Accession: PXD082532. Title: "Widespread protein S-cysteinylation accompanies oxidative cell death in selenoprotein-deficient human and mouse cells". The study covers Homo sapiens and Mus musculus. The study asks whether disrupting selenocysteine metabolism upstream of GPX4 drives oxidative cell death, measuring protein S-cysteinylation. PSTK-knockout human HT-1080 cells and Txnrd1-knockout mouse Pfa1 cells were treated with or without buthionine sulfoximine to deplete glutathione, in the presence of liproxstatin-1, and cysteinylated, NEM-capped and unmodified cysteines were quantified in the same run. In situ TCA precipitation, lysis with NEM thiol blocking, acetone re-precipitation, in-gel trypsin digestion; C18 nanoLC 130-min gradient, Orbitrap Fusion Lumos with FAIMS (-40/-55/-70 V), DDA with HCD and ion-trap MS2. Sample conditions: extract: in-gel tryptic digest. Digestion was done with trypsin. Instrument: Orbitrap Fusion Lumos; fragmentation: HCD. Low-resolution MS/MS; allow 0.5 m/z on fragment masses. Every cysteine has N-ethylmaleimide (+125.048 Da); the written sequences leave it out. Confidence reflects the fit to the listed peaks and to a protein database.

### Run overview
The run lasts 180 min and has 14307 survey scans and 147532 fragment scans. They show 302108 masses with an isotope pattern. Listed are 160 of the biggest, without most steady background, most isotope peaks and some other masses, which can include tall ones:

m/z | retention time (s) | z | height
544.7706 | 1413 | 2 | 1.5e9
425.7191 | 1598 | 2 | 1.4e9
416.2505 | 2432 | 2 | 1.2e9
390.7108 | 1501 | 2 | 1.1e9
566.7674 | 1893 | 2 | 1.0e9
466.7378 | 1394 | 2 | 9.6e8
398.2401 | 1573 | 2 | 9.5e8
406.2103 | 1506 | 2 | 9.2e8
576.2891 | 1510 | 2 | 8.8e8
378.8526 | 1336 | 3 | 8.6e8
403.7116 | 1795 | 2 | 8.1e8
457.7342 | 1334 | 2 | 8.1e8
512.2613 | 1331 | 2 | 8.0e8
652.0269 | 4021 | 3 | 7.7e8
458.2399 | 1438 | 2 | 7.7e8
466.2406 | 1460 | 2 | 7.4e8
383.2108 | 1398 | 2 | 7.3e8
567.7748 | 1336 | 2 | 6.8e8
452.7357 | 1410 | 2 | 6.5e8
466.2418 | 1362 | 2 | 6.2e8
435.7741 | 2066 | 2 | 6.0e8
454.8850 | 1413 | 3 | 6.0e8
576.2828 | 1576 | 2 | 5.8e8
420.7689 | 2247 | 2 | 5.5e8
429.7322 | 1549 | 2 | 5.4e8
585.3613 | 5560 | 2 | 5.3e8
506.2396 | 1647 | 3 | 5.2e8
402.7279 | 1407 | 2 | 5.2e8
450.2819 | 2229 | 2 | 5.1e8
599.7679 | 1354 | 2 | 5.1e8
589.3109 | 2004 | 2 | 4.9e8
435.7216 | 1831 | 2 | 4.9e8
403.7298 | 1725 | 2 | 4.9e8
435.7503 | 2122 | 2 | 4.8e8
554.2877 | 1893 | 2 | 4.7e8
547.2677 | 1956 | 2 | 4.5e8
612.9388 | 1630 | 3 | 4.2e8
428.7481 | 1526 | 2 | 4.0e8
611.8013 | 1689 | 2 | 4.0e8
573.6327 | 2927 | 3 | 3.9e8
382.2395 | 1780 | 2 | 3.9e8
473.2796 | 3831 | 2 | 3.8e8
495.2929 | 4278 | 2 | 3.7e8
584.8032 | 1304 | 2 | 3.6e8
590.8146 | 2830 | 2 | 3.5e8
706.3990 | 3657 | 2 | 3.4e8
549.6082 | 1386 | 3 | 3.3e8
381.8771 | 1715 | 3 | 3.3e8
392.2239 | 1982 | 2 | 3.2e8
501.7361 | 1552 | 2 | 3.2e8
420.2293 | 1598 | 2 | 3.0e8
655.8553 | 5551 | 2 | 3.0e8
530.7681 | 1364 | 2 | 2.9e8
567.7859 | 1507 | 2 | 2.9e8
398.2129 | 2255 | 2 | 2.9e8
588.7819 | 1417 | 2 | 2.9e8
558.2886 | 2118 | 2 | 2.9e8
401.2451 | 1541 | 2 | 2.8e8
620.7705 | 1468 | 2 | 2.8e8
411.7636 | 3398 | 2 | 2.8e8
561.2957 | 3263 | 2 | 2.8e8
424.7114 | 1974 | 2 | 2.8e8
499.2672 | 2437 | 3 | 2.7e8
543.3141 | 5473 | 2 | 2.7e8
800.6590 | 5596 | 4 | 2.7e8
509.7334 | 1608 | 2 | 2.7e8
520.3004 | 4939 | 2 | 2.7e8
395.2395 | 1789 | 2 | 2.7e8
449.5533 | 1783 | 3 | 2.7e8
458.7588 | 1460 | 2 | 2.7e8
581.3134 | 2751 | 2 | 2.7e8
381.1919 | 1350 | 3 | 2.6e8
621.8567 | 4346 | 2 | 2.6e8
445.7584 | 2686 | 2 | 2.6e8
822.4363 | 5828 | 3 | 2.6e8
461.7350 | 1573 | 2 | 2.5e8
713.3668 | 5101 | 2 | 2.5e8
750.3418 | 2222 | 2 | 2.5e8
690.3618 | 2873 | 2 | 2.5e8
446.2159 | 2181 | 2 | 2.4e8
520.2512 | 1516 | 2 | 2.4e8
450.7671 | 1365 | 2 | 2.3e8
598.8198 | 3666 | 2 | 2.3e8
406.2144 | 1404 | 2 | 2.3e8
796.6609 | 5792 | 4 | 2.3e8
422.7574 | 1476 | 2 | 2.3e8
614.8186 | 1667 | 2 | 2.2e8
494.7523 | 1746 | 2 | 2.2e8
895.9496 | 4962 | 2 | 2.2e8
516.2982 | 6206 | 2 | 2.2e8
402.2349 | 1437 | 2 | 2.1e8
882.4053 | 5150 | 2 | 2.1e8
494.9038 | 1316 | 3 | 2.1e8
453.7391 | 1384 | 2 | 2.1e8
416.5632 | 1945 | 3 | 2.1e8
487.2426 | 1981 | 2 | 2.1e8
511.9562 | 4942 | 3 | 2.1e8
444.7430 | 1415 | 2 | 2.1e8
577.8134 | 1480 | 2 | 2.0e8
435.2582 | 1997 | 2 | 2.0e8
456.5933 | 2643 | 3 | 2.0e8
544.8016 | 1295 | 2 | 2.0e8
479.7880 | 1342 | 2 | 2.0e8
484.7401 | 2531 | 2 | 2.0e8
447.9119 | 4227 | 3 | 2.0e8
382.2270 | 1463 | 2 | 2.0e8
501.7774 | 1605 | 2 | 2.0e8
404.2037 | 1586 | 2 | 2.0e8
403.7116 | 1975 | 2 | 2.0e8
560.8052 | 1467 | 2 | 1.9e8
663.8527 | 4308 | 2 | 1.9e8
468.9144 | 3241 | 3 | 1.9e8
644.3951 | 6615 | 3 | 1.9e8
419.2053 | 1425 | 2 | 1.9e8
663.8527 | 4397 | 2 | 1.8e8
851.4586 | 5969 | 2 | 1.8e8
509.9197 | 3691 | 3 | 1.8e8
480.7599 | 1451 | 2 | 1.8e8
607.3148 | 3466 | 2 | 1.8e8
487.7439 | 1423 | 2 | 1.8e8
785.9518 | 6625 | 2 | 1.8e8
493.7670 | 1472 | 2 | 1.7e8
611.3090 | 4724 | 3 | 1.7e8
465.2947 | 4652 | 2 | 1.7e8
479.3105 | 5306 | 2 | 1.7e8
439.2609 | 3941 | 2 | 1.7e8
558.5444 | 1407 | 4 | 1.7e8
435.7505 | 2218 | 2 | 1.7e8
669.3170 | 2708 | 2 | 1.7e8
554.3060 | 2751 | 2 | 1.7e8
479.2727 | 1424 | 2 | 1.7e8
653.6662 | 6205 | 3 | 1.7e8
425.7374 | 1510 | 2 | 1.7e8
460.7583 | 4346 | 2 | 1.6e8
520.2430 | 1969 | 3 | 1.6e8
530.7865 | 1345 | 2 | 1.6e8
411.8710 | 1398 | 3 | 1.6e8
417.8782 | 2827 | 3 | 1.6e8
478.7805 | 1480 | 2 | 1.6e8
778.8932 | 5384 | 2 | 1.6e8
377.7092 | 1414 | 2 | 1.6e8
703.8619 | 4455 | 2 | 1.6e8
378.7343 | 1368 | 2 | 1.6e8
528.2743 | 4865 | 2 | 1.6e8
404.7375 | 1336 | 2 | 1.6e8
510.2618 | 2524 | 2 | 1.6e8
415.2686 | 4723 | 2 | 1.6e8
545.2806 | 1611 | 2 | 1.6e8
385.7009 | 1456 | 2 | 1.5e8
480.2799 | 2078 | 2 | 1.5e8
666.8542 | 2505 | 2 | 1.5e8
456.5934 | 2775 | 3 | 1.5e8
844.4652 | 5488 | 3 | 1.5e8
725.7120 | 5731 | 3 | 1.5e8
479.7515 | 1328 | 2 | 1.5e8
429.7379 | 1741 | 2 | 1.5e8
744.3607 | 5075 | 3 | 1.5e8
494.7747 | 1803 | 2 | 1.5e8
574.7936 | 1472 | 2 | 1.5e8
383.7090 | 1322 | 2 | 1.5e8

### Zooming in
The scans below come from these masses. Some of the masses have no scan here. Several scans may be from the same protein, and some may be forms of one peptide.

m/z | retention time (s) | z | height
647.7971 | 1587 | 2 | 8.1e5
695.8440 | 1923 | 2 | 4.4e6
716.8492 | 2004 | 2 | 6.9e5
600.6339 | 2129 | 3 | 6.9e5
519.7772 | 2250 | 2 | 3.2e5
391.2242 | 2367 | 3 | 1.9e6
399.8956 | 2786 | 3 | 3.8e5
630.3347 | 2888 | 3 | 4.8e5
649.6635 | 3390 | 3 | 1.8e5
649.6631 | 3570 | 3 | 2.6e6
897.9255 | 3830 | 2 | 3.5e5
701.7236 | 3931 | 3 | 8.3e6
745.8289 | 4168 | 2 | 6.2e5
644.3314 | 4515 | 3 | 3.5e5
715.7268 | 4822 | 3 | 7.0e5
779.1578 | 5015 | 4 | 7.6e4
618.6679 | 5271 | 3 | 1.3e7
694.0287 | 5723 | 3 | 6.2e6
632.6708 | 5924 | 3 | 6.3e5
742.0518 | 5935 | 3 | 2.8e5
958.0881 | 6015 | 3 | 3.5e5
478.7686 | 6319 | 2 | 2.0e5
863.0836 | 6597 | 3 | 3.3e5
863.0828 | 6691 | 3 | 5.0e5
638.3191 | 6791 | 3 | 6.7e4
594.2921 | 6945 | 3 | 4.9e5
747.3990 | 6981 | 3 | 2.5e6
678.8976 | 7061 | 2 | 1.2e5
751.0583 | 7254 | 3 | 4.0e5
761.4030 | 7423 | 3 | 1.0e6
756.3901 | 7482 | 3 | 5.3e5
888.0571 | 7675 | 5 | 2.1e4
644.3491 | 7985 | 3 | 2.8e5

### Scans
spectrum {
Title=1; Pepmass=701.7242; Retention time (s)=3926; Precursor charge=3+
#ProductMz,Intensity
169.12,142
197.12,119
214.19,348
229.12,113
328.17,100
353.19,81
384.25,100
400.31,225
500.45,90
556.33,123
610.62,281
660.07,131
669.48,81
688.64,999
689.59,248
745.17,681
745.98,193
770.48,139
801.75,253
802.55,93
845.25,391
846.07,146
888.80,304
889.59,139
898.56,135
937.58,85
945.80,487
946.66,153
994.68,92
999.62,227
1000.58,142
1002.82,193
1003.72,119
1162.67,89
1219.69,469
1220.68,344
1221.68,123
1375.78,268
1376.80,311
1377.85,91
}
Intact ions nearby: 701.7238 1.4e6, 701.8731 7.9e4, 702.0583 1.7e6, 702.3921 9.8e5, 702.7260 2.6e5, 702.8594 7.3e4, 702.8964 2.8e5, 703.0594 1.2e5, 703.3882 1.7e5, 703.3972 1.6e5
Sequences that fit:
1. VNNSSLIGVGYTQTLRPGVK: 99%
Source protein: Non-selective voltage-gated ion channel VDAC2 (VDAC2, P45880, Homo sapiens)
Interpreted peaks: {"400.31": "y4", "556.33": "y5", "669.48": "y6", "770.48": "y7", "898.56": "y8", "999.62": "y9", "500.45": "y9++", "1162.67": "y10", "1219.69": "y11", "610.62": "y11++", "660.07": "y12++", "1375.78": "y13", "688.64": "y13++", "745.17": "y14++", "801.75": "y15++", "845.25": "y16++", "888.80": "y17++", "945.80": "y18++", "1002.82": "y19++", "214.19": "b2", "328.17": "b3", "229.12": "y2-NH3", "197.12": "b2-NH3", "1000.58": "y9 isotope", "1220.68": "y11 isotope"}

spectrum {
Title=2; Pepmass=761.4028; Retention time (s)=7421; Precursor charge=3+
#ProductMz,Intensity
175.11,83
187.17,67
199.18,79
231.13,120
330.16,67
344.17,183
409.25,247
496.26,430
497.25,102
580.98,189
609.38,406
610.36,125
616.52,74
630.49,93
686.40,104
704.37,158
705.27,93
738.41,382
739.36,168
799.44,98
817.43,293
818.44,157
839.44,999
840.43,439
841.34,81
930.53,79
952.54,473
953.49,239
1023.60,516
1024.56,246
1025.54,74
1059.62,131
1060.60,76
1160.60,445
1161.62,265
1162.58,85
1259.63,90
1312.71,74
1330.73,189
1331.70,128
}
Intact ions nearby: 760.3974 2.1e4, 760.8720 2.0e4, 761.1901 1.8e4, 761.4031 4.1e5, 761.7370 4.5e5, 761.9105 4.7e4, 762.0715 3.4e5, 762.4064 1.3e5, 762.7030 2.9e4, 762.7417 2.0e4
Sequences that fit: unassigned

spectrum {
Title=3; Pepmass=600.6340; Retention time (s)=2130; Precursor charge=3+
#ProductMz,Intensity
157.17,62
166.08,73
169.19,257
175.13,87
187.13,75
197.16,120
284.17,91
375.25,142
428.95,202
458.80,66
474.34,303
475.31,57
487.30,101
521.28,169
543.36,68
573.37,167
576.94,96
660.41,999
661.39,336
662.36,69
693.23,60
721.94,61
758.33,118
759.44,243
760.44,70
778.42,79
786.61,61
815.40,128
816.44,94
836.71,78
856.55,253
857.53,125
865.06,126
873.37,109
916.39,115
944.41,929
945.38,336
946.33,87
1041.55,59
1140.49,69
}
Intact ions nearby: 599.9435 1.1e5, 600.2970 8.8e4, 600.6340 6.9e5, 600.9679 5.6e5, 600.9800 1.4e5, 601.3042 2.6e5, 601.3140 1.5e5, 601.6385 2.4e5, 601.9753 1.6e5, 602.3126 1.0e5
Sequences that fit:
1. AGGEDRGDGEPVSVVTVR: 99%
Source protein: FH1/FH2 domain-containing protein 1 (FHOD1, Q9Y613, Homo sapiens)
Interpreted peaks: {"175.13": "y1", "375.25": "y3", "474.34": "y4", "573.37": "y5", "660.41": "y6", "759.44": "y7", "856.55": "y8", "428.95": "y8++", "836.71": "y16++", "865.06": "y17++", "576.94": "y17+++", "758.33": "b8", "815.40": "b9", "944.41": "b10", "1041.55": "b11", "521.28": "b11++", "1140.49": "b12", "157.17": "y1-H2O", "916.39": "a10", "475.31": "y4 isotope", "661.39": "y6 isotope", "760.44": "y7 isotope", "857.53": "y8 isotope", "945.38": "b10 isotope"}

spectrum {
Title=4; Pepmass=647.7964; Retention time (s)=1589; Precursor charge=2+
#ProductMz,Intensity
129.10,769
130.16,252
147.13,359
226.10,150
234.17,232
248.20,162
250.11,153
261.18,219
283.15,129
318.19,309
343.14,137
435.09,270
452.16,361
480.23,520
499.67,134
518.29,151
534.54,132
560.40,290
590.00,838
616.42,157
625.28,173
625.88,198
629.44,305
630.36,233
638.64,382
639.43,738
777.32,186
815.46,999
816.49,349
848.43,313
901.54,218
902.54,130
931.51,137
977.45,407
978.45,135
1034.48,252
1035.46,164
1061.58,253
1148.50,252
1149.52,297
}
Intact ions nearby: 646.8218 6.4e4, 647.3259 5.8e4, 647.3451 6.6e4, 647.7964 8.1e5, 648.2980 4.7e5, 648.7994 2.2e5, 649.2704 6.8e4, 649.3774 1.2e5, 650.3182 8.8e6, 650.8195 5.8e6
Sequences that fit:
1. CNHPSLAEGNK: 99%
Source protein: Nucleolar protein 14 (NOP14, P78316, Homo sapiens)
Interpreted peaks: {"147.13": "y1", "261.18": "y2", "318.19": "y3", "518.29": "y5", "815.46": "y8", "343.14": "b2", "480.23": "b3", "777.32": "b6", "848.43": "b7", "977.45": "b8", "1034.48": "b9", "1148.50": "b10", "129.10": "y1-H2O", "452.16": "a3", "638.64": "precursor-H2O++", "816.49": "y8 isotope", "978.45": "b8 isotope", "1035.46": "b9 isotope"}

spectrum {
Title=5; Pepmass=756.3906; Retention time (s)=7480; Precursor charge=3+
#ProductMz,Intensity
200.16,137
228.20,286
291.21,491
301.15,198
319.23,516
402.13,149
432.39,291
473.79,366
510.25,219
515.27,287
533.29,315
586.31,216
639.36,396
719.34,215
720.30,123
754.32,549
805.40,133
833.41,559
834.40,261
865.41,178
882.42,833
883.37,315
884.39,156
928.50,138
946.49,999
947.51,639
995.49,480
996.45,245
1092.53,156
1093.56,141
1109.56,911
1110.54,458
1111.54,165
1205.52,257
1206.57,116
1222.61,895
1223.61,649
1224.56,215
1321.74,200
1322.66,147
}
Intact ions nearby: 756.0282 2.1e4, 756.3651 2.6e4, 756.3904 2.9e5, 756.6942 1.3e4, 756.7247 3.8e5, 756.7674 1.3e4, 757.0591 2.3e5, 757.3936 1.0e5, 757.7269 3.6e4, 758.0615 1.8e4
Sequences that fit:
1. [Acetyl]-IYLTADNLVLNLQDESFTR: 70%
Source protein: Prohibitin-2 (PHB2, Q99623, Homo sapiens), if the peptide is right
Interpreted peaks: {"510.25": "y4", "639.36": "y5", "754.32": "y6", "882.42": "y7", "995.49": "y8", "1109.56": "y9", "1222.61": "y10", "1321.74": "y11", "319.23": "b2", "432.39": "b3", "533.29": "b4", "719.34": "b6", "833.41": "b7", "946.49": "b8", "473.79": "b8++", "865.41": "y7-NH3", "1092.53": "y9-NH3", "301.15": "b2-H2O", "515.27": "b4-H2O", "586.31": "b5-H2O", "928.50": "b8-H2O", "291.21": "a2", "805.40": "a7", "720.30": "b6 isotope", "834.40": "b7 isotope", "883.37": "y7 isotope", "947.51": "b8 isotope", "996.45": "y8 isotope", "1110.54": "y9 isotope", "1223.61": "y10 isotope", "1322.66": "y11 isotope"}

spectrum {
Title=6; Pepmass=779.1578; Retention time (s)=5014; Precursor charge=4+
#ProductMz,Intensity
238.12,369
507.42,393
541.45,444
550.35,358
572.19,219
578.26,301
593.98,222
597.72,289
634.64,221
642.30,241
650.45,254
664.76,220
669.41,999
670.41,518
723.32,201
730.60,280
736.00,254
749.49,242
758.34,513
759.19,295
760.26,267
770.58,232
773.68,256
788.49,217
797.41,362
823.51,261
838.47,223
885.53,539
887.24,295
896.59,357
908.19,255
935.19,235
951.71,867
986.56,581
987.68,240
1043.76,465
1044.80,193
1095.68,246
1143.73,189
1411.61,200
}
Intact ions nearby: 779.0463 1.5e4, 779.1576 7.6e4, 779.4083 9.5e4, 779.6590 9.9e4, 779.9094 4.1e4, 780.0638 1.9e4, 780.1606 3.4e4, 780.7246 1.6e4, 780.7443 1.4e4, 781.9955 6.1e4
Sequences that fit:
1. CVIHPLHSSLSSEEQQAVFVKPPAGVTK: 99%
Source protein: Putative ATP-dependent RNA helicase DHX57 (DHX57, Q6P158, Homo sapiens)
Interpreted peaks: {"238.12": "y5++", "669.41": "y7", "797.41": "y8", "896.59": "y9", "1043.76": "y10", "908.19": "y17++", "951.71": "y18++", "730.60": "y21+++", "578.26": "b4", "788.49": "b6", "650.45": "b11++", "758.34": "b13++", "887.24": "b15++", "986.56": "b17++", "749.49": "b13-H2O++", "550.35": "b9++ or a4", "572.19": "y11++ or y6", "634.64": "b16+++ or y18+++", "670.41": "y7 isotope", "1044.80": "y10 isotope"}

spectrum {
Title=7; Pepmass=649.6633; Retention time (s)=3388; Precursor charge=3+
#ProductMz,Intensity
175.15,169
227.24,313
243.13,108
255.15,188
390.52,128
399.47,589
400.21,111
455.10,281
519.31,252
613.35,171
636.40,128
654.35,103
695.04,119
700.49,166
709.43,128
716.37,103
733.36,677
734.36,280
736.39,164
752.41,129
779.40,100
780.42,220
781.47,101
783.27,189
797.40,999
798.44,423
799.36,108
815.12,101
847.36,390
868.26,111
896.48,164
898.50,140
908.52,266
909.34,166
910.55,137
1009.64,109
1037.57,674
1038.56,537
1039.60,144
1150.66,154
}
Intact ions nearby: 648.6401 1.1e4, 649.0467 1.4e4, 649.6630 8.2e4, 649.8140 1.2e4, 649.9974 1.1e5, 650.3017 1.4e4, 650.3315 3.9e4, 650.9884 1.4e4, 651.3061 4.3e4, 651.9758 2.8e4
Sequences that fit:
1. [Acetyl]-VLSRPNAQELPSM[Oxidation]YQR: 80%
Source protein: Prohibitin-2 (PHB2, Q99623, Homo sapiens), if the peptide is right
Interpreted peaks: {"175.15": "y1", "613.35": "y4", "797.40": "y6", "399.47": "y6++", "847.36": "y14++", "255.15": "b2", "709.43": "b6", "780.42": "b7", "908.52": "b8", "455.10": "b8++", "1037.57": "b9", "519.31": "b9++", "1150.66": "b10", "779.40": "y6-H2O", "716.37": "y12-H2O++", "227.24": "a2", "781.47": "b7 isotope", "798.44": "y6 isotope", "909.34": "b8 isotope", "1038.56": "b9 isotope"}

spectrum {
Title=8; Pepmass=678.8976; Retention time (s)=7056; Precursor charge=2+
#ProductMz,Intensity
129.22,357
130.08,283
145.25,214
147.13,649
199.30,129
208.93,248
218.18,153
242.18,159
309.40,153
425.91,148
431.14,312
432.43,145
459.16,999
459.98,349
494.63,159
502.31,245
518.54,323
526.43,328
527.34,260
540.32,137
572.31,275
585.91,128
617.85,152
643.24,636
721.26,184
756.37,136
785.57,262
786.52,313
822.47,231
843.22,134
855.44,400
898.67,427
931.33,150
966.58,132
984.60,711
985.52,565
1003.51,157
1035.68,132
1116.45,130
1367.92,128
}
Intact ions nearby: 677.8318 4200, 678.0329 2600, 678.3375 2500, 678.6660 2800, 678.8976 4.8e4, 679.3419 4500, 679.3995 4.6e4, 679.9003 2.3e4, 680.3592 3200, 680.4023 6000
Sequences that fit:
1. EGIHLALVELLK plus a sodium ion in place of a proton (+21.982 Da), site not determined: 90%
Source protein: Integrator complex subunit 4 (INTS4, Q96HW7, Homo sapiens)
Interpreted peaks: {"147.13": "y1", "502.31": "y4", "785.57": "y7", "898.67": "y8", "1035.68": "y9", "518.54": "y9++", "208.93": "b2", "459.16": "b4", "572.31": "b5", "643.24": "b6", "756.37": "b7", "855.44": "b8", "984.60": "b9", "129.22": "y1-H2O", "242.18": "y2-H2O", "966.58": "b9-H2O", "431.14": "a4", "459.98": "b4 isotope", "985.52": "b9 isotope"}

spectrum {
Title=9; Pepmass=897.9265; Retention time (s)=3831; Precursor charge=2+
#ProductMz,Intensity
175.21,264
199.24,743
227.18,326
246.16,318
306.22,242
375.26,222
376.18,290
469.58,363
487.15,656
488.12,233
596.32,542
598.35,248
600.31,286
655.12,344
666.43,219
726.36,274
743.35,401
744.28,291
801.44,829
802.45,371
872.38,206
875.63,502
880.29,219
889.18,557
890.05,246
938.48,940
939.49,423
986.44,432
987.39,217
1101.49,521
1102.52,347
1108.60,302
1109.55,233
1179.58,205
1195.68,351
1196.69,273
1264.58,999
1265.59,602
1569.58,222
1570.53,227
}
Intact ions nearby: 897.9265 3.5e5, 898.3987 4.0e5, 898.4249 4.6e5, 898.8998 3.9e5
Sequences that fit:
1. CEELSGLHGQLQEAR: 99%
Source protein: Ribosome-binding protein 1 (RRBP1, Q9P2E9, Homo sapiens)
Interpreted peaks: {"175.21": "y1", "246.16": "y2", "375.26": "y3", "801.44": "y7", "938.48": "y8", "469.58": "y8++", "1108.60": "y10", "1195.68": "y11", "655.12": "y12++", "487.15": "b3", "600.31": "b4", "744.28": "b6", "1179.58": "b10", "598.35": "y5-H2O or y11++", "726.36": "y6-H2O or b6-H2O", "889.18": "precursor-H2O++", "488.12": "b3 isotope", "802.45": "y7 isotope", "939.49": "y8 isotope", "1109.55": "y10 isotope", "1196.69": "y11 isotope"}

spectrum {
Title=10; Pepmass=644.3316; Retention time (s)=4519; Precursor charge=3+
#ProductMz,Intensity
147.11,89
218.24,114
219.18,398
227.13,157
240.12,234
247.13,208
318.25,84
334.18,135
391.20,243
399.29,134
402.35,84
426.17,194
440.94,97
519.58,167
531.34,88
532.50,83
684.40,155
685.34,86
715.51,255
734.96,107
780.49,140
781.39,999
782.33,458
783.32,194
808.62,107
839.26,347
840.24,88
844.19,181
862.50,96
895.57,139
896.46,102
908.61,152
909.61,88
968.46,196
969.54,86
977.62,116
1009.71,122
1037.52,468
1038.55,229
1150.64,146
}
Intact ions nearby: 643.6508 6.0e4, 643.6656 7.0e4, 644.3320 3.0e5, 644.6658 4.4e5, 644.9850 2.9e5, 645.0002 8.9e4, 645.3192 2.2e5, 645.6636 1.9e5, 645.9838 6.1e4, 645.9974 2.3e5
Sequences that fit:
1. [Acetyl]-VLSRPNAQELPSMYQR: 35%
Source protein: Prohibitin-2 (PHB2, Q99623, Homo sapiens), if the peptide is right
Interpreted peaks: {"684.40": "y5", "781.39": "y6", "839.26": "y14++", "895.57": "y15++", "780.49": "b7", "908.61": "b8", "1037.52": "b9", "519.58": "b9++", "1150.64": "b10", "227.13": "a2", "391.20": "y6++ or b7++", "685.34": "y5 isotope", "782.33": "y6 isotope", "909.61": "b8 isotope", "1038.55": "b9 isotope"}

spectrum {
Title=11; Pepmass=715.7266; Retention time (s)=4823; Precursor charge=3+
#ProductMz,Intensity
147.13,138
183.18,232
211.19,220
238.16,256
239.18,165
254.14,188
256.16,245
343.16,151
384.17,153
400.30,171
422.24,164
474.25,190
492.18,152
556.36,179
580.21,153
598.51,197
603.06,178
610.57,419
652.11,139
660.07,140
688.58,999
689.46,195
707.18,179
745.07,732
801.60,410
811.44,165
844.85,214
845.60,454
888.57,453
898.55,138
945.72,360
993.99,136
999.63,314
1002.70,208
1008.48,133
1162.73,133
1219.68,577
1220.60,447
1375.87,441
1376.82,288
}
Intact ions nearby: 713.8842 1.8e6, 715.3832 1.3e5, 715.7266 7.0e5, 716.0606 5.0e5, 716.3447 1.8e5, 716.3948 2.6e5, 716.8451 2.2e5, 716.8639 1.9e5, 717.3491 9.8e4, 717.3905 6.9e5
Sequences that fit:
1. [Acetyl]-VNNSSLIGVGYTQTLRPGVK: 30%
Source protein: Non-selective voltage-gated ion channel VDAC2 (VDAC2, P45880, Homo sapiens), if the peptide is right
Interpreted peaks: {"147.13": "y1", "400.30": "y4", "556.36": "y5", "898.55": "y8", "999.63": "y9", "1162.73": "y10", "1219.68": "y11", "610.57": "y11++", "660.07": "y12++", "1375.87": "y13", "745.07": "y14++", "801.60": "y15++", "844.85": "y16++", "888.57": "y17++", "945.72": "y18++", "1002.70": "y19++", "256.16": "b2", "492.18": "b10++", "238.16": "b2-H2O", "688.58": "y13++ or b13++", "1220.60": "y11 isotope", "1376.82": "y13 isotope"}

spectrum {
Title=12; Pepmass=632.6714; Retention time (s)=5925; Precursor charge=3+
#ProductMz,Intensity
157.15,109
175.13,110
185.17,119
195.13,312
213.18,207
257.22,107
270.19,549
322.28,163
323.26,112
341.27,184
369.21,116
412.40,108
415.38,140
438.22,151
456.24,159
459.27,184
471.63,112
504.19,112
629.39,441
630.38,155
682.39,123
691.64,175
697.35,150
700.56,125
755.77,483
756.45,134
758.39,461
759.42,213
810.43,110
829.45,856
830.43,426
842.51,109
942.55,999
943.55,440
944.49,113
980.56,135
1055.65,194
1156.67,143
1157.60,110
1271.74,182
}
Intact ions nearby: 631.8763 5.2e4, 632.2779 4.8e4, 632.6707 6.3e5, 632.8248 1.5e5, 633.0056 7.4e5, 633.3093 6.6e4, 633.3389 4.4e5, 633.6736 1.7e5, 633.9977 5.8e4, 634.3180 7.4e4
Sequences that fit:
1. [Acetyl]-IGGVQQDTILAEGLHFR: 80%
Source protein: Prohibitin-2 (PHB2, Q99623, Homo sapiens), if the peptide is right
Interpreted peaks: {"175.13": "y1", "322.28": "y2", "459.27": "y3", "629.39": "y5", "758.39": "y6", "829.45": "y7", "415.38": "y7++", "942.55": "y8", "471.63": "y8++", "1055.65": "y9", "1156.67": "y10", "1271.74": "y11", "700.56": "y12++", "842.51": "y15++", "213.18": "b2", "270.19": "b3", "369.21": "b4", "157.15": "y1-H2O", "691.64": "y12-H2O++", "195.13": "b2-H2O", "412.40": "b8-H2O++", "185.17": "a2", "341.27": "a4", "630.38": "y5 isotope", "759.42": "y6 isotope", "830.43": "y7 isotope", "943.55": "y8 isotope", "1157.60": "y10 isotope"}

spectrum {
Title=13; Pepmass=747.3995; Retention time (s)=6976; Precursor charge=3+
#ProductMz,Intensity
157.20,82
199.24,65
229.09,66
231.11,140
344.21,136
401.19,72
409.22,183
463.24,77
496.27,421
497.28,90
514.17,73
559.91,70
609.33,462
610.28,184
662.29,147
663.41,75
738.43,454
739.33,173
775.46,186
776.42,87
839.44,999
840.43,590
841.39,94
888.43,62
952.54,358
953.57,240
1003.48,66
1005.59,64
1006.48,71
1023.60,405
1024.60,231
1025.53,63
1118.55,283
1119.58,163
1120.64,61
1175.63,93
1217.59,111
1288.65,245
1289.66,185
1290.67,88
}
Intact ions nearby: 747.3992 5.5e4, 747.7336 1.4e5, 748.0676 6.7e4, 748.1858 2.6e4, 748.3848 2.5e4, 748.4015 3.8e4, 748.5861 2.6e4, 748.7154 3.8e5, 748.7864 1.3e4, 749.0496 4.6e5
Sequences that fit:
1. AKDFSLILDDVAITELSFSR: 99%
Source protein: Prohibitin-2 (PHB2, Q99623, Homo sapiens)
Interpreted peaks: {"409.22": "y3", "496.27": "y4", "609.33": "y5", "738.43": "y6", "839.44": "y7", "952.54": "y8", "1023.60": "y9", "662.29": "b6", "775.46": "b7", "888.43": "b8", "1003.48": "b9", "1118.55": "b10", "559.91": "b10++", "1217.59": "b11", "1288.65": "b12", "157.20": "y1-H2O", "1005.59": "y9-H2O", "1006.48": "y9-NH3", "497.28": "y4 isotope", "610.28": "y5 isotope", "663.41": "b6 isotope", "739.33": "y6 isotope", "776.42": "b7 isotope", "840.43": "y7 isotope", "953.57": "y8 isotope", "1024.60": "y9 isotope", "1119.58": "b10 isotope", "1289.66": "b12 isotope"}

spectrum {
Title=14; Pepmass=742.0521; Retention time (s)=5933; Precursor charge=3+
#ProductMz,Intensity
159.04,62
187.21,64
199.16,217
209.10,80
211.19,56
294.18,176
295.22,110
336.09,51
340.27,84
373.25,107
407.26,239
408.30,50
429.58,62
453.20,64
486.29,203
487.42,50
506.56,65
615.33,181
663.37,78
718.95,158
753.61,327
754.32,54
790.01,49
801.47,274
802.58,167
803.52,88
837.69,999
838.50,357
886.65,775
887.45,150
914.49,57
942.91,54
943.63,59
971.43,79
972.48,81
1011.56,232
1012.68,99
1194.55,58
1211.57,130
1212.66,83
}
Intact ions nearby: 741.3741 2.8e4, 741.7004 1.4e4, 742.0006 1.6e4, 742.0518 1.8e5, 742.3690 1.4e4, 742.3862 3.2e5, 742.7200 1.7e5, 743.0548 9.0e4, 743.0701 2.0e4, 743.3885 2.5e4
Sequences that fit:
1. EPLIPAS[Phospho]PKAEPIWELPTR: 99%
Source protein: FH1/FH2 domain-containing protein 1 (FHOD1, Q9Y613, Homo sapiens)
Interpreted peaks: {"373.25": "y3", "187.21": "y3++", "486.29": "y4", "615.33": "y5", "801.47": "y6", "914.49": "y7", "1011.56": "y8", "506.56": "y8++", "1211.57": "y10", "718.95": "y12++", "886.65": "y15++", "942.91": "y16++", "340.27": "b3", "453.20": "b4", "1194.55": "y10-NH3", "753.61": "y13-H3PO4++", "209.10": "b2-H2O", "663.37": "b13-H3PO4++", "199.16": "a2", "837.69": "y15-H3PO4++ or y14++", "159.04": "imm. W", "487.42": "y4 isotope", "1012.68": "y8 isotope"}

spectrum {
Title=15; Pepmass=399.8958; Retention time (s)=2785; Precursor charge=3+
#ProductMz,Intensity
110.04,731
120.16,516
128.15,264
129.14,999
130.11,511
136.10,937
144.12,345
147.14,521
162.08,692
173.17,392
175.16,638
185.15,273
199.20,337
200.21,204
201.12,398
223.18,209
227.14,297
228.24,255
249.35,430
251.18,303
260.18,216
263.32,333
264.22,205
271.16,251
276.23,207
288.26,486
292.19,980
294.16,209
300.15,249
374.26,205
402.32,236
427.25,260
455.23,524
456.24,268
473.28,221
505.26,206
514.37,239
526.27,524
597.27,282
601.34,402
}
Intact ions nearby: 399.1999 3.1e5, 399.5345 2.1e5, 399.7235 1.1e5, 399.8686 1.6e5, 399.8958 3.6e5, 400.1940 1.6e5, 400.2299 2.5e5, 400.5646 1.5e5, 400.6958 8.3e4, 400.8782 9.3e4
Sequences that fit:
1. [Delta:H(2)C(2)]-AGHYAASIIIR: 90%
Source protein: Adenosine kinase (ADK, P55263, Homo sapiens)
Interpreted peaks: {"175.16": "y1", "288.26": "y2", "514.37": "y4", "601.34": "y5", "292.19": "b3", "455.23": "b4", "526.27": "b5", "597.27": "b6", "271.16": "y2-NH3", "427.25": "a4", "110.04": "imm. H", "136.10": "imm. Y"}

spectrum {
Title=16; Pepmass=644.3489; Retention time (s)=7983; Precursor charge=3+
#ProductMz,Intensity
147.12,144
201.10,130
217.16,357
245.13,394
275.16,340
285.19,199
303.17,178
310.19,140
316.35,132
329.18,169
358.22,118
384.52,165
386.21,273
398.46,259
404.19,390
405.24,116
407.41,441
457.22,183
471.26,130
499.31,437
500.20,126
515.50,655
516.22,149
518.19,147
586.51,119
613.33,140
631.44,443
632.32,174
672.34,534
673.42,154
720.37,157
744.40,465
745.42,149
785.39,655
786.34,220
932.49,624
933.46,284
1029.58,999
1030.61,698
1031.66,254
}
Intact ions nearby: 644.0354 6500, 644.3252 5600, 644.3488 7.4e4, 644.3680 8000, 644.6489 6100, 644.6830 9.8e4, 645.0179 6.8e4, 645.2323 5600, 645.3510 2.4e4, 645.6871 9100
Sequences that fit:
1. [Acetyl]-IFTLNLSAPFISQFYK: 85%
Source protein: Adenosine kinase (ADK, P55263, Homo sapiens)
Interpreted peaks: {"147.12": "y1", "310.19": "y2", "457.22": "y3", "672.34": "y5", "785.39": "y6", "932.49": "y7", "1029.58": "y8", "515.50": "y8++", "303.17": "b2", "404.19": "b3", "631.44": "b5", "316.35": "b5++", "744.40": "b6", "285.19": "b2-H2O", "386.21": "b3-H2O", "499.31": "b4-H2O", "613.33": "b5-H2O", "275.16": "a2", "405.24": "b3 isotope", "500.20": "b4-H2O isotope", "632.32": "b5 isotope", "673.42": "y5 isotope", "745.42": "b6 isotope", "786.34": "y6 isotope", "933.46": "y7 isotope", "1030.61": "y8 isotope"}

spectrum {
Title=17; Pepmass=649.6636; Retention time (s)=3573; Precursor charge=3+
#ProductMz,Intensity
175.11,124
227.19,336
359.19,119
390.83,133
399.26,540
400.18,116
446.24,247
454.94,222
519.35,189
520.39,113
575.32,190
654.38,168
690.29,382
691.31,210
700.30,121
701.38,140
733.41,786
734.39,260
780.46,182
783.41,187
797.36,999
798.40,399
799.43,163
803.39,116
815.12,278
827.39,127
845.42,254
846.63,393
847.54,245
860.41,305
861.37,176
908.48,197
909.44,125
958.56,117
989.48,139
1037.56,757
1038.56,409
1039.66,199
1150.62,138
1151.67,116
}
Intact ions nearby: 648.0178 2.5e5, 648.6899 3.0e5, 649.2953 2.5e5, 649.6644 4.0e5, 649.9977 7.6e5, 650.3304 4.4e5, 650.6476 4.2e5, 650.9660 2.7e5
Sequences that fit:
1. [Acetyl]-VLSRPNAQELPSM[Oxidation]YQR: 75%
Source protein: Prohibitin-2 (PHB2, Q99623, Homo sapiens), if the peptide is right
Interpreted peaks: {"175.11": "y1", "700.30": "y5", "797.36": "y6", "399.26": "y6++", "803.39": "y13++", "846.63": "y14++", "780.46": "b7", "390.83": "b7++", "908.48": "b8", "454.94": "b8++", "1037.56": "b9", "519.35": "b9++", "1150.62": "b10", "227.19": "a2", "446.24": "b8-NH3++ or b8-H2O++", "798.40": "y6 isotope", "909.44": "b8 isotope", "1038.56": "b9 isotope", "1151.67": "b10 isotope"}

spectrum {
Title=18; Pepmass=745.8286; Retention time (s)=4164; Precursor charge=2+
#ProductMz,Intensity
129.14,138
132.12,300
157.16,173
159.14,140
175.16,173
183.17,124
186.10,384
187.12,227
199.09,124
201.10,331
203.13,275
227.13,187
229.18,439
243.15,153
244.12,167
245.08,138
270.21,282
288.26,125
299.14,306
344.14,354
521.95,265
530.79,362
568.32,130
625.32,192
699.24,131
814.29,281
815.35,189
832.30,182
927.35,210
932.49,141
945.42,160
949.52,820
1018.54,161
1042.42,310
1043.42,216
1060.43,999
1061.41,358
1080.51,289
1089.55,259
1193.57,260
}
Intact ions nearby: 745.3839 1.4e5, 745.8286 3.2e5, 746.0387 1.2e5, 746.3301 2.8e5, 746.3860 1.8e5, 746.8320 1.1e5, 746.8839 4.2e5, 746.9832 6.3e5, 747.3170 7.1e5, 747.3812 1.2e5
Sequences that fit:
1. [Acetyl]-SDNKDDDIDIDAI: 80%
Source protein: Eukaryotic translation initiation factor 5 (EIF5, P55010, Homo sapiens), if the peptide is right
Interpreted peaks: {"132.12": "y1", "203.13": "y2", "832.30": "b7", "945.42": "b8", "1060.43": "b9", "530.79": "b9++", "227.13": "b2-H2O", "699.24": "b6-H2O", "814.29": "b7-H2O", "927.35": "b8-H2O", "1042.42": "b9-H2O", "1061.41": "b9 isotope"}

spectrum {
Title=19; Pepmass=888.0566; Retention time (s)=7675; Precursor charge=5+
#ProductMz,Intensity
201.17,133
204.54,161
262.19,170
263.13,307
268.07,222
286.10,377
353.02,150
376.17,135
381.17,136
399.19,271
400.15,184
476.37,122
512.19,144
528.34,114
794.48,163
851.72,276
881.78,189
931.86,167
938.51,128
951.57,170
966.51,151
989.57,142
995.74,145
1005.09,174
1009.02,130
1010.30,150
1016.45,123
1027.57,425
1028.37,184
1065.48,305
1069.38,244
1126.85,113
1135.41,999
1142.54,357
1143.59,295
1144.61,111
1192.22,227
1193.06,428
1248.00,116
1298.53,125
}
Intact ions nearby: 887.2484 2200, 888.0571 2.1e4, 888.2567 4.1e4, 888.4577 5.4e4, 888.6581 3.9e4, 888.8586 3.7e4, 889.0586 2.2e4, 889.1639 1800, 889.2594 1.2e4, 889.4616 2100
Sequences that fit:
1. [Acetyl]-ENILFGM[Oxidation]GNPLLDISAVVDKDFLDKYSLKPNDQILAEDK: 35%
Source protein: Adenosine kinase (ADK, P55263, Homo sapiens), if the peptide is right
Interpreted peaks: {"262.19": "y2", "1142.54": "y10", "995.74": "y17++", "1126.85": "y19++", "794.48": "y20+++", "1248.00": "y21++", "1027.57": "y27+++", "1135.41": "y30+++", "1192.22": "y32+++", "286.10": "b2", "399.19": "b3", "512.19": "b4", "268.07": "b2-H2O", "381.17": "b3-H2O", "1016.45": "b9-H2O", "1143.59": "y10 isotope"}

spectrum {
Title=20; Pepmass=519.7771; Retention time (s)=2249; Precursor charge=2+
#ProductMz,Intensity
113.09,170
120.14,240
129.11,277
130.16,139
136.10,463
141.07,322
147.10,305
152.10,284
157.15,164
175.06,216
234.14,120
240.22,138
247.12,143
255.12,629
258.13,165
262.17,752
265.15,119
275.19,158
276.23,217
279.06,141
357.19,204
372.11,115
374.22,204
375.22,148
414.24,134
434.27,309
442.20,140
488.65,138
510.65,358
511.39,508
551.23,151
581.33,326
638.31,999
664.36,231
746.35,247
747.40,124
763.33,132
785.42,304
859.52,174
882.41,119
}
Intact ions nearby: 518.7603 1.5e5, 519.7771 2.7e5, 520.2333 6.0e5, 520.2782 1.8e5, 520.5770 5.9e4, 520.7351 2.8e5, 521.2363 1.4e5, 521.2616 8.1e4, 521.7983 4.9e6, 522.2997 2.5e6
Sequences that fit:
1. [Acetyl]-HLEEIVEK: 85%
Source protein: Ribosome-binding protein 1 (RRBP1, Q9P2E9, Homo sapiens)
Interpreted peaks: {"147.10": "y1", "276.23": "y2", "375.22": "y3", "746.35": "y6", "859.52": "y7", "551.23": "b4", "664.36": "b5", "763.33": "b6", "129.11": "y1-H2O", "258.13": "y2-H2O", "357.19": "y3-H2O", "275.19": "b2-H2O", "152.10": "a1", "265.15": "a2", "510.65": "precursor-H2O++", "747.40": "y6 isotope"}

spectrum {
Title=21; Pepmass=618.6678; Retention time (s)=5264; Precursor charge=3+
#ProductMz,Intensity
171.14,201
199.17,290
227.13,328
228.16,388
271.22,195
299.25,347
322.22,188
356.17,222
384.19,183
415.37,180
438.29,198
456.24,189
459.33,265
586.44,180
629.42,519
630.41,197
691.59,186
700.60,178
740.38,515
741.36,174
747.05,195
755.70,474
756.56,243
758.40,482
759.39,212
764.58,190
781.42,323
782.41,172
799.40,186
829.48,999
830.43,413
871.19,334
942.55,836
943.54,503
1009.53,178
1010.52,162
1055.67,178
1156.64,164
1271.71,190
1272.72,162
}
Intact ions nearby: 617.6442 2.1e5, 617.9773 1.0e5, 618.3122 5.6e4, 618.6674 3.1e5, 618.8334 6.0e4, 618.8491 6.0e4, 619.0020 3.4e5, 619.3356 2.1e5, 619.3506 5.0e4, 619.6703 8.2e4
Sequences that fit:
1. IGGVQQDTILAEGLHFR: 99%
Source protein: Prohibitin-2 (PHB2, Q99623, Homo sapiens)
Interpreted peaks: {"322.22": "y2", "459.33": "y3", "629.42": "y5", "758.40": "y6", "829.48": "y7", "415.37": "y7++", "942.55": "y8", "1055.67": "y9", "1156.64": "y10", "1271.71": "y11", "700.60": "y12++", "764.58": "y13++", "871.19": "y16++", "171.14": "b2", "228.16": "b3", "799.40": "b8", "740.38": "y6-H2O", "691.59": "y12-H2O++", "438.29": "b5-NH3", "781.42": "b8-H2O", "299.25": "a4", "630.41": "y5 isotope", "759.39": "y6 isotope", "782.41": "b8-H2O isotope", "830.43": "y7 isotope", "943.54": "y8 isotope", "1272.72": "y11 isotope"}

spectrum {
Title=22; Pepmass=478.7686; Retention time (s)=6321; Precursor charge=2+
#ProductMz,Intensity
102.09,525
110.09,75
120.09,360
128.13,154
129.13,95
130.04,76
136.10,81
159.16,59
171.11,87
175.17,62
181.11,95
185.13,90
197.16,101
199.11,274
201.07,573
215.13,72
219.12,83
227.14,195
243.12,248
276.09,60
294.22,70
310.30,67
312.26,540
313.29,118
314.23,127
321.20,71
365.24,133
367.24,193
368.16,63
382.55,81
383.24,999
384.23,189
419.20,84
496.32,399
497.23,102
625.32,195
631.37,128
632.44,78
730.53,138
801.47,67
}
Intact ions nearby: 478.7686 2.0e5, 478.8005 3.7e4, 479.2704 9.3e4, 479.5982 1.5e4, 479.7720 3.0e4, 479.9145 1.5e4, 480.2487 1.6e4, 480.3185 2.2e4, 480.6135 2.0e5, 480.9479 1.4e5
Sequences that fit:
1. [Acetyl]-VGLALELEA: 90%
Source protein: Non-selective voltage-gated ion channel VDAC2 (VDAC2, P45880, Homo sapiens)
Interpreted peaks: {"219.12": "y2", "199.11": "b2", "312.26": "b3", "383.24": "b4", "496.32": "b5", "625.32": "b6", "201.07": "y2-H2O", "181.11": "b2-H2O", "294.22": "b3-H2O", "365.24": "b4-H2O", "171.11": "a2", "384.23": "b4 isotope", "497.23": "b5 isotope"}

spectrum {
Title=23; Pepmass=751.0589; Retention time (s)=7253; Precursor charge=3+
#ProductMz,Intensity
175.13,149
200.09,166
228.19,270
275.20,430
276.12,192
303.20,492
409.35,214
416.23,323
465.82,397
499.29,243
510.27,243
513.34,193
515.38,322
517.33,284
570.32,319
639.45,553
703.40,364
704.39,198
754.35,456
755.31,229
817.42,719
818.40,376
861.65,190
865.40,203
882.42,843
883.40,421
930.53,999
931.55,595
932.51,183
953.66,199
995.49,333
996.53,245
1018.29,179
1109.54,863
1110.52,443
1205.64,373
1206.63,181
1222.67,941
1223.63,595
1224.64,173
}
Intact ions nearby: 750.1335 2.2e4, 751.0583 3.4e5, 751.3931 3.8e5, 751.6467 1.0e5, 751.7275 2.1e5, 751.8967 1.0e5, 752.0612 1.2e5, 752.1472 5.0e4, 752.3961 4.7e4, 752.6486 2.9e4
Sequences that fit:
1. [Delta:H(2)C(2)]-IYLTADNLVLNLQDESFTR: 80%
Source protein: Prohibitin-2 (PHB2, Q99623, Homo sapiens), if the peptide is right
Interpreted peaks: {"175.13": "y1", "510.27": "y4", "639.45": "y5", "754.35": "y6", "882.42": "y7", "995.49": "y8", "1109.54": "y9", "1222.67": "y10", "303.20": "b2", "416.23": "b3", "517.33": "b4", "703.40": "b6", "817.42": "b7", "409.35": "b7++", "930.53": "b8", "515.38": "b9++", "865.40": "y7-NH3", "499.29": "b4-H2O", "570.32": "b5-H2O", "275.20": "a2", "704.39": "b6 isotope", "755.31": "y6 isotope", "818.40": "b7 isotope", "883.40": "y7 isotope", "931.55": "b8 isotope", "996.53": "y8 isotope", "1110.52": "y9 isotope", "1223.63": "y10 isotope"}

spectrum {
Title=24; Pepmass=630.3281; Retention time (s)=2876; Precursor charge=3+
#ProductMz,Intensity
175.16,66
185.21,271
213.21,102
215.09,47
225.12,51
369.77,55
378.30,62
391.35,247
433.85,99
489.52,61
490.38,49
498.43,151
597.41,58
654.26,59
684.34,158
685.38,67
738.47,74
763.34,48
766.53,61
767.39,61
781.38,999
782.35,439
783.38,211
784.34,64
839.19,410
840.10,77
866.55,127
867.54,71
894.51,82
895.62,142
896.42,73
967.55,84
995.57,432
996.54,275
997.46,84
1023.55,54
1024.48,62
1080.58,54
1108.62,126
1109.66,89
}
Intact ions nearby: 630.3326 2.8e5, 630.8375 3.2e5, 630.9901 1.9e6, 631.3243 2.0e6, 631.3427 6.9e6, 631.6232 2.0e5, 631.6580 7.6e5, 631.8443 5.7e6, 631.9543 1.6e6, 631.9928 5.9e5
Sequences that fit:
1. VLSRPNAQELPSMYQR: 99%
Source protein: Prohibitin-2 (PHB2, Q99623, Homo sapiens)
Interpreted peaks: {"175.16": "y1", "597.41": "y4", "684.34": "y5", "781.38": "y6", "391.35": "y6++", "894.51": "y7", "1023.55": "y8", "839.19": "y14++", "895.62": "y15++", "213.21": "b2", "738.47": "b7", "369.77": "b7++", "866.55": "b8", "433.85": "b8++", "995.57": "b9", "498.43": "b9++", "1108.62": "b10", "763.34": "y6-H2O", "185.21": "a2", "967.55": "a9", "685.38": "y5 isotope", "782.35": "y6 isotope", "867.54": "b8 isotope", "996.54": "b9 isotope", "1109.66": "b10 isotope"}

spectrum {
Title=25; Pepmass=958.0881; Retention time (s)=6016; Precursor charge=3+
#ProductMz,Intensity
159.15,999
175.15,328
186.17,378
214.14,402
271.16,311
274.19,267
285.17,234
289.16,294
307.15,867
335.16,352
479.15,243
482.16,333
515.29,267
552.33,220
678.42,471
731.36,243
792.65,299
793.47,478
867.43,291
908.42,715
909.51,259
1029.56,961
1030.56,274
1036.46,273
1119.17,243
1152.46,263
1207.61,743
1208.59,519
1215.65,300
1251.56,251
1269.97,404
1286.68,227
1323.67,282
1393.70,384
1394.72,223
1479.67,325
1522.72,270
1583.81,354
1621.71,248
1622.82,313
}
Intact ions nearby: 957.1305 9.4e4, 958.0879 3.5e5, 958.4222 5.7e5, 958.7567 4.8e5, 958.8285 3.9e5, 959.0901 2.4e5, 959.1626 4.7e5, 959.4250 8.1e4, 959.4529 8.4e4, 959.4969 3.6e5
Sequences that fit:
1. [Acetyl]-EYWDYESHVVEWGNQDDYQLVR: 75%
Source protein: Casein kinase II subunit alpha (CSNK2A1, P68400, Homo sapiens) (or a close relative), if the peptide is right
Interpreted peaks: {"175.15": "y1", "274.19": "y2", "515.29": "y4", "678.42": "y5", "793.47": "y6", "908.42": "y7", "1036.46": "y8", "1207.61": "y10", "1393.70": "y11", "1522.72": "y12", "1621.71": "y13", "1119.17": "y18++", "1269.97": "y20++", "335.16": "b2", "1152.46": "b8", "1251.56": "b9", "1479.67": "b11", "731.36": "b11-H2O++", "307.15": "a2", "159.15": "imm. W", "909.51": "y7 isotope", "1208.59": "y10 isotope", "1394.72": "y11 isotope"}

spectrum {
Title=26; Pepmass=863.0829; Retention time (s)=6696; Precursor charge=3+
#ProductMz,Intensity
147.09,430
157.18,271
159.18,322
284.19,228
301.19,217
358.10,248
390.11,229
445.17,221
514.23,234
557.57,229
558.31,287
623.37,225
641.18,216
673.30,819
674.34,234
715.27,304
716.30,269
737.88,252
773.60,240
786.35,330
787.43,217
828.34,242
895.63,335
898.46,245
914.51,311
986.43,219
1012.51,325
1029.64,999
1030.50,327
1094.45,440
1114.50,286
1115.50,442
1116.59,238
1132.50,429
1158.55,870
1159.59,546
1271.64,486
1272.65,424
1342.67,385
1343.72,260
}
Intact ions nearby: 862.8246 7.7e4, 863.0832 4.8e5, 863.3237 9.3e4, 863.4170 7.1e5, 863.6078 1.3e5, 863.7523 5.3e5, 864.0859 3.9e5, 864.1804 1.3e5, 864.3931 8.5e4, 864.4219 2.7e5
Sequences that fit:
1. WNTDNTLGTEIAIEDQICQGLK: 99%
Source protein: Non-selective voltage-gated ion channel VDAC2 (VDAC2, P45880, Homo sapiens)
Interpreted peaks: {"147.09": "y1", "445.17": "y4", "673.30": "y5", "786.35": "y6", "914.51": "y7", "1029.64": "y8", "1158.55": "y9", "1271.64": "y10", "1342.67": "y11", "301.19": "b2", "1132.50": "b10", "623.37": "b11++", "1012.51": "y8-NH3", "284.19": "b2-NH3", "986.43": "b9-NH3", "1114.50": "b10-H2O", "1115.50": "b10-NH3", "715.27": "b13++ or b6-NH3", "828.34": "b7-NH3 or b15-H2O++", "159.18": "imm. W", "674.34": "y5 isotope", "787.43": "y6 isotope", "1030.50": "y8 isotope", "1116.59": "b10-NH3 isotope", "1159.59": "y9 isotope", "1272.65": "y10 isotope", "1343.72": "y11 isotope"}

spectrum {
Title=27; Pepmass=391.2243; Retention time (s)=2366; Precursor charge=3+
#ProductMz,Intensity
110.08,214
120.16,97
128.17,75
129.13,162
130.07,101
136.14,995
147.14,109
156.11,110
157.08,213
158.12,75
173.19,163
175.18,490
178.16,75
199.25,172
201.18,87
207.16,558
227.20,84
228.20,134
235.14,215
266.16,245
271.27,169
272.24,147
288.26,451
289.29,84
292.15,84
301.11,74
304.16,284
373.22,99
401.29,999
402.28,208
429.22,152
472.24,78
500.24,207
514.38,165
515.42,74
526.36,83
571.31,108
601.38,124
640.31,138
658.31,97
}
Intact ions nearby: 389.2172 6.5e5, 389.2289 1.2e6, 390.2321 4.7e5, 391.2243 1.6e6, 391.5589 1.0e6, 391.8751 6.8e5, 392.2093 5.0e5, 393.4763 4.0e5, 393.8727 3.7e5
Compared with scan 15, the neutral mass is about 26.01 Da lighter. Recurring here: that scan's y1, y2, y4 and y5. Shifted by that mass: that scan's b3 to 266.16, b4 to 429.22, b5 to 500.24, b6 to 571.31.
Sequences that fit:
1. AGHYAASIIIR: 99%
Source protein: Adenosine kinase (ADK, P55263, Homo sapiens)
Interpreted peaks: {"175.18": "y1", "288.26": "y2", "401.29": "y3", "201.18": "y3++", "514.38": "y4", "601.38": "y5", "301.11": "y5++", "129.13": "b2", "266.16": "b3", "429.22": "b4", "500.24": "b5", "571.31": "b6", "658.31": "b7", "640.31": "b7-H2O", "472.24": "a5", "110.08": "imm. H", "136.14": "imm. Y", "402.28": "y3 isotope", "515.42": "y4 isotope"}

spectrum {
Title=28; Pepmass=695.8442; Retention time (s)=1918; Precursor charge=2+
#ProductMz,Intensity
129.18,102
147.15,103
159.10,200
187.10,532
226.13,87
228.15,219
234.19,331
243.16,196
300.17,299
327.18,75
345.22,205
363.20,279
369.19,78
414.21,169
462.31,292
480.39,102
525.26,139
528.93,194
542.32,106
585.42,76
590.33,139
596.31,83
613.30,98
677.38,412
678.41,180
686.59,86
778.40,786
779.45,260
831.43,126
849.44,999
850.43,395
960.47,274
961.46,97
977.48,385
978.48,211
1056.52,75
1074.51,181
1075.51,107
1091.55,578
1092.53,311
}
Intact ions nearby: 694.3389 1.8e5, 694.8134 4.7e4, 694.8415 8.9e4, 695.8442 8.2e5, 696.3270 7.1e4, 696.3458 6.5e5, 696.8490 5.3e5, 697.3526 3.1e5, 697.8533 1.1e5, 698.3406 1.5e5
Sequences that fit:
1. DALNQATSQVESK: 99%
Source protein: Ribosome-binding protein 1 (RRBP1, Q9P2E9, Homo sapiens)
Interpreted peaks: {"147.15": "y1", "234.19": "y2", "363.20": "y3", "462.31": "y4", "590.33": "y5", "677.38": "y6", "778.40": "y7", "849.44": "y8", "977.48": "y9", "1091.55": "y10", "187.10": "b2", "300.17": "b3", "414.21": "b4", "542.32": "b5", "613.30": "b6", "129.18": "y1-H2O", "345.22": "y3-H2O", "831.43": "y8-H2O", "960.47": "y9-NH3", "480.39": "y9-H2O++", "1074.51": "y10-NH3", "525.26": "b5-NH3", "596.31": "b6-NH3", "159.10": "a2", "585.42": "a6", "678.41": "y6 isotope", "779.45": "y7 isotope", "850.43": "y8 isotope", "961.46": "y9-NH3 isotope", "978.48": "y9 isotope", "1075.51": "y10-NH3 isotope", "1092.53": "y10 isotope"}

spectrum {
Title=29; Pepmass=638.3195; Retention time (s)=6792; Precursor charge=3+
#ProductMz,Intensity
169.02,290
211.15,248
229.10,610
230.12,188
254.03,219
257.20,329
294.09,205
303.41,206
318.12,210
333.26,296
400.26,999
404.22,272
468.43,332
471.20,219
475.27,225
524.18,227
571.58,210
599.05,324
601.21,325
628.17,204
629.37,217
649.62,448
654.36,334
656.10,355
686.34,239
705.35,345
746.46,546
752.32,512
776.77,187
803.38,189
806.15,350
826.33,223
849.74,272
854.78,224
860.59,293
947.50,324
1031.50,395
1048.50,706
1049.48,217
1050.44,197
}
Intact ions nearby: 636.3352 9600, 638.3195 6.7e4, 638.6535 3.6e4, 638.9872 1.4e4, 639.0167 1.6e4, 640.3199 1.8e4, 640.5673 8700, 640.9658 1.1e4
Sequences that fit:
1. [Acetyl]-DVFANYLTSNFQAPGVK: 85%
Source protein: Zinc finger CCHC domain-containing protein 8 (ZCCHC8, Q6NZY4, Homo sapiens)
Interpreted peaks: {"303.41": "y3", "400.26": "y4", "471.20": "y5", "746.46": "y7", "860.59": "y8", "947.50": "y9", "1048.50": "y10", "257.20": "b2", "404.22": "b3", "475.27": "b4", "752.32": "b6", "806.15": "b14++", "229.10": "a2", "1049.48": "y10 isotope"}

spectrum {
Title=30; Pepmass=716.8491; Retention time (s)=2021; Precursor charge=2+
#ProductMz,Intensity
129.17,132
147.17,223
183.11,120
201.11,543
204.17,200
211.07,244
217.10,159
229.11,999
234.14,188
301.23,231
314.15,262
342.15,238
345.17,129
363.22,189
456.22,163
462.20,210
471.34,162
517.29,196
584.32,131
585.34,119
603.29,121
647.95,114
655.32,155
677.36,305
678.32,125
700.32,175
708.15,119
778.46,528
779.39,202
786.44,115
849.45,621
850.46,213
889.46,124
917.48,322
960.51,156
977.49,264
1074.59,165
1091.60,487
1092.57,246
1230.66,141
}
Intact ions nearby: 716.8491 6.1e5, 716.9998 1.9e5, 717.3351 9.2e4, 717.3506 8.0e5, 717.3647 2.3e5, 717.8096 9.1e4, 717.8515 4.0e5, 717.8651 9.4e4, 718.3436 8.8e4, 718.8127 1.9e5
Compared with scan 28, the neutral mass is about 42.01 Da heavier. Recurring here: scan 28's y2, y3, y4, y6, y7, y8, y9 and y10. Moved by the same mass: scan 28's b2 to 229.11, b3 to 342.15, b4 to 456.22, b5 to 584.32, b6 to 655.32.
Sequences that fit:
1. [Acetyl]-DALNQATSQVESK: 85%
Source protein: Ribosome-binding protein 1 (RRBP1, Q9P2E9, Homo sapiens)
Interpreted peaks: {"147.17": "y1", "234.14": "y2", "363.22": "y3", "462.20": "y4", "677.36": "y6", "778.46": "y7", "849.45": "y8", "977.49": "y9", "1091.60": "y10", "603.29": "y11++", "229.11": "b2", "342.15": "b3", "456.22": "b4", "584.32": "b5", "655.32": "b6", "129.17": "y1-H2O", "217.10": "y2-NH3", "345.17": "y3-H2O", "960.51": "y9-NH3", "1074.59": "y10-NH3", "211.07": "b2-H2O", "201.11": "a2", "314.15": "a3", "708.15": "precursor-H2O++", "678.32": "y6 isotope", "779.39": "y7 isotope", "850.46": "y8 isotope", "1092.57": "y10 isotope"}

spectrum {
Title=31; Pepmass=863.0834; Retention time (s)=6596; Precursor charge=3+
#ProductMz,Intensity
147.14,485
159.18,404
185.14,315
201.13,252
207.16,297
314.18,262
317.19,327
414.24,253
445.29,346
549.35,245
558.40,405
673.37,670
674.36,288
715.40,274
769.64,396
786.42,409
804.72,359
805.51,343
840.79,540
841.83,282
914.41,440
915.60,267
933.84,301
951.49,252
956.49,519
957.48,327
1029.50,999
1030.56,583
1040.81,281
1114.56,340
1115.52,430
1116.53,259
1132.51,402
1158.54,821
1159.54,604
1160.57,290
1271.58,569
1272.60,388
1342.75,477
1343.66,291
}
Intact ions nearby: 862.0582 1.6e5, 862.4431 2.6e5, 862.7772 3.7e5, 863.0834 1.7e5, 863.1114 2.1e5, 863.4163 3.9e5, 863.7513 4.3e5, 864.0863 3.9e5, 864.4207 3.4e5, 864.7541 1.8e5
The same precursor as scan 26, but 2 min earlier. The peaks in common include that scan's y4, y5, y6, y7, y8, y9, y10 and y11.
Sequences that fit:
1. WNTDNTLGTEIAIEDQICQGLK: 99%
Source protein: Non-selective voltage-gated ion channel VDAC2 (VDAC2, P45880, Homo sapiens)
Interpreted peaks: {"147.14": "y1", "317.19": "y3", "445.29": "y4", "673.37": "y5", "786.42": "y6", "914.41": "y7", "1029.50": "y8", "1158.54": "y9", "1271.58": "y10", "1342.75": "y11", "1132.51": "b10", "715.40": "b13++", "159.18": "imm. W", "674.36": "y5 isotope", "915.60": "y7 isotope", "1030.56": "y8 isotope", "1159.54": "y9 isotope", "1272.60": "y10 isotope", "1343.66": "y11 isotope"}

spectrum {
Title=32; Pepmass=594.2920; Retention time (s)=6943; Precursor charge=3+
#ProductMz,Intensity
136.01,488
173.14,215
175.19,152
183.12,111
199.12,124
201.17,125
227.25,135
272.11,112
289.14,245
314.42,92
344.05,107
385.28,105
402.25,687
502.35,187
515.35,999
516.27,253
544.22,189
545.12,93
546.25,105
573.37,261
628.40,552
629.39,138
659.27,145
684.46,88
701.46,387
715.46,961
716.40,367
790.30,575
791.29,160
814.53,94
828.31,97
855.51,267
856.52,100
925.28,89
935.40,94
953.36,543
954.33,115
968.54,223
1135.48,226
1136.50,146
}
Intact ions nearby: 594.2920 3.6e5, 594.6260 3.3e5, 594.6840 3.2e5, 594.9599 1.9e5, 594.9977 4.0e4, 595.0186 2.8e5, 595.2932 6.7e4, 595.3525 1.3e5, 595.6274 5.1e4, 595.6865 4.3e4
Sequences that fit:
1. AEQNREKQPPSDPER: 20%
2. [Acetyl]-EEDVGQPRLQACLR: 10%
The fragments do not clearly separate these candidates.
Interpreted peaks for the first candidate: {"175.19": "y1", "925.28": "y8", "855.51": "y14++", "201.17": "b2", "183.12": "b2-H2O", "173.14": "a2"}

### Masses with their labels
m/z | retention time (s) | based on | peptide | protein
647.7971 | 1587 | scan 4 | CNHPSLAEGNK | NOP14
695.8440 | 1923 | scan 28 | DALNQATSQVESK | RRBP1
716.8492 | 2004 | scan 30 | [Acetyl]-DALNQATSQVESK | RRBP1
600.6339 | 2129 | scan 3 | AGGEDRGDGEPVSVVTVR | FHOD1
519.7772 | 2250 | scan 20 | [Acetyl]-HLEEIVEK | RRBP1
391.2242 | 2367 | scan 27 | AGHYAASIIIR | ADK
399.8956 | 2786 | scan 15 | [Delta:H(2)C(2)]-AGHYAASIIIR | ADK
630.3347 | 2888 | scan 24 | VLSRPNAQELPSMYQR | PHB2
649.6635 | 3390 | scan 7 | [Acetyl]-VLSRPNAQELPSM[Oxidation]YQR (uncertain) | PHB2, if the peptide is right
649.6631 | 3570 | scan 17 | [Acetyl]-VLSRPNAQELPSM[Oxidation]YQR (uncertain) | PHB2, if the peptide is right
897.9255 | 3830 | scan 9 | CEELSGLHGQLQEAR | RRBP1
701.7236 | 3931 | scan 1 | VNNSSLIGVGYTQTLRPGVK | VDAC2
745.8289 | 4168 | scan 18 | [Acetyl]-SDNKDDDIDIDAI (uncertain) | EIF5, if the peptide is right
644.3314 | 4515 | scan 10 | [Acetyl]-VLSRPNAQELPSMYQR (only a guess) | PHB2, if the peptide is right
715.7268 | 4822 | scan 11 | [Acetyl]-VNNSSLIGVGYTQTLRPGVK (only a guess) | VDAC2, if the peptide is right
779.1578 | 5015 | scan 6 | CVIHPLHSSLSSEEQQAVFVKPPAGVTK | DHX57
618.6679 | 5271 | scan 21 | IGGVQQDTILAEGLHFR | PHB2
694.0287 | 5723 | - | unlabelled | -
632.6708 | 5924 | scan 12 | [Acetyl]-IGGVQQDTILAEGLHFR (uncertain) | PHB2, if the peptide is right
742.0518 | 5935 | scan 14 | EPLIPAS[Phospho]PKAEPIWELPTR | FHOD1
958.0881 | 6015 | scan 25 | [Acetyl]-EYWDYESHVVEWGNQDDYQLVR (uncertain) | CSNK2A1 (or a close relative), if the peptide is right
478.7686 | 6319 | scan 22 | [Acetyl]-VGLALELEA | VDAC2
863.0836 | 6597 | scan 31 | WNTDNTLGTEIAIEDQICQGLK | VDAC2
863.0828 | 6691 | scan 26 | WNTDNTLGTEIAIEDQICQGLK | VDAC2
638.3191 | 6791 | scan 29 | [Acetyl]-DVFANYLTSNFQAPGVK | ZCCHC8
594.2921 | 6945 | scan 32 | AEQNREKQPPSDPER (only a guess) | -
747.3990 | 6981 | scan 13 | AKDFSLILDDVAITELSFSR | PHB2
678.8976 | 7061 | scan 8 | EGIHLALVELLK + a sodium ion in place of a proton (+21.982 Da) (site open) | INTS4
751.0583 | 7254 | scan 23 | [Delta:H(2)C(2)]-IYLTADNLVLNLQDESFTR (uncertain) | PHB2, if the peptide is right
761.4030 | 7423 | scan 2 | unlabelled | -
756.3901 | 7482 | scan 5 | [Acetyl]-IYLTADNLVLNLQDESFTR (uncertain) | PHB2, if the peptide is right
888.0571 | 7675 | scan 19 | [Acetyl]-ENILFGM[Oxidation]GNPLLDISAVVDKDFLDKYSLKPNDQILAEDK (only a guess) | ADK, if the peptide is right
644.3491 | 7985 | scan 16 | [Acetyl]-IFTLNLSAPFISQFYK | ADK

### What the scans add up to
- Scans 1, 22, 26 and 31: 3 peptides of Non-selective voltage-gated ion channel VDAC2 (VDAC2, P45880, Homo sapiens). These scans cover residues 86-107, 248-267 and 286-294 of its 294 residues. Scan 11 may belong here too.
- Scans 3 and 14: 2 peptides of FH1/FH2 domain-containing protein 1 (FHOD1, Q9Y613, Homo sapiens). These scans cover residues 2-19 and 517-535 of its 1164 residues.
- Scans 9, 20, 28 and 30: 3 peptides of Ribosome-binding protein 1 (RRBP1, Q9P2E9, Homo sapiens). These scans cover residues 807-819, 933-947 and 1176-1183 of its 1410 residues.
- Scans 13, 21 and 24: 3 peptides of Prohibitin-2 (PHB2, Q99623, Homo sapiens). These scans cover residues 55-71, 108-123 and 172-191 of its 299 residues. Scans 5, 7, 10, 12, 17 and 23 may belong here too.
- Scans 15, 16 and 27: 2 peptides of Adenosine kinase (ADK, P55263, Homo sapiens). These scans cover residues 209-224 and 339-349 of its 362 residues. Scan 19 may belong here too.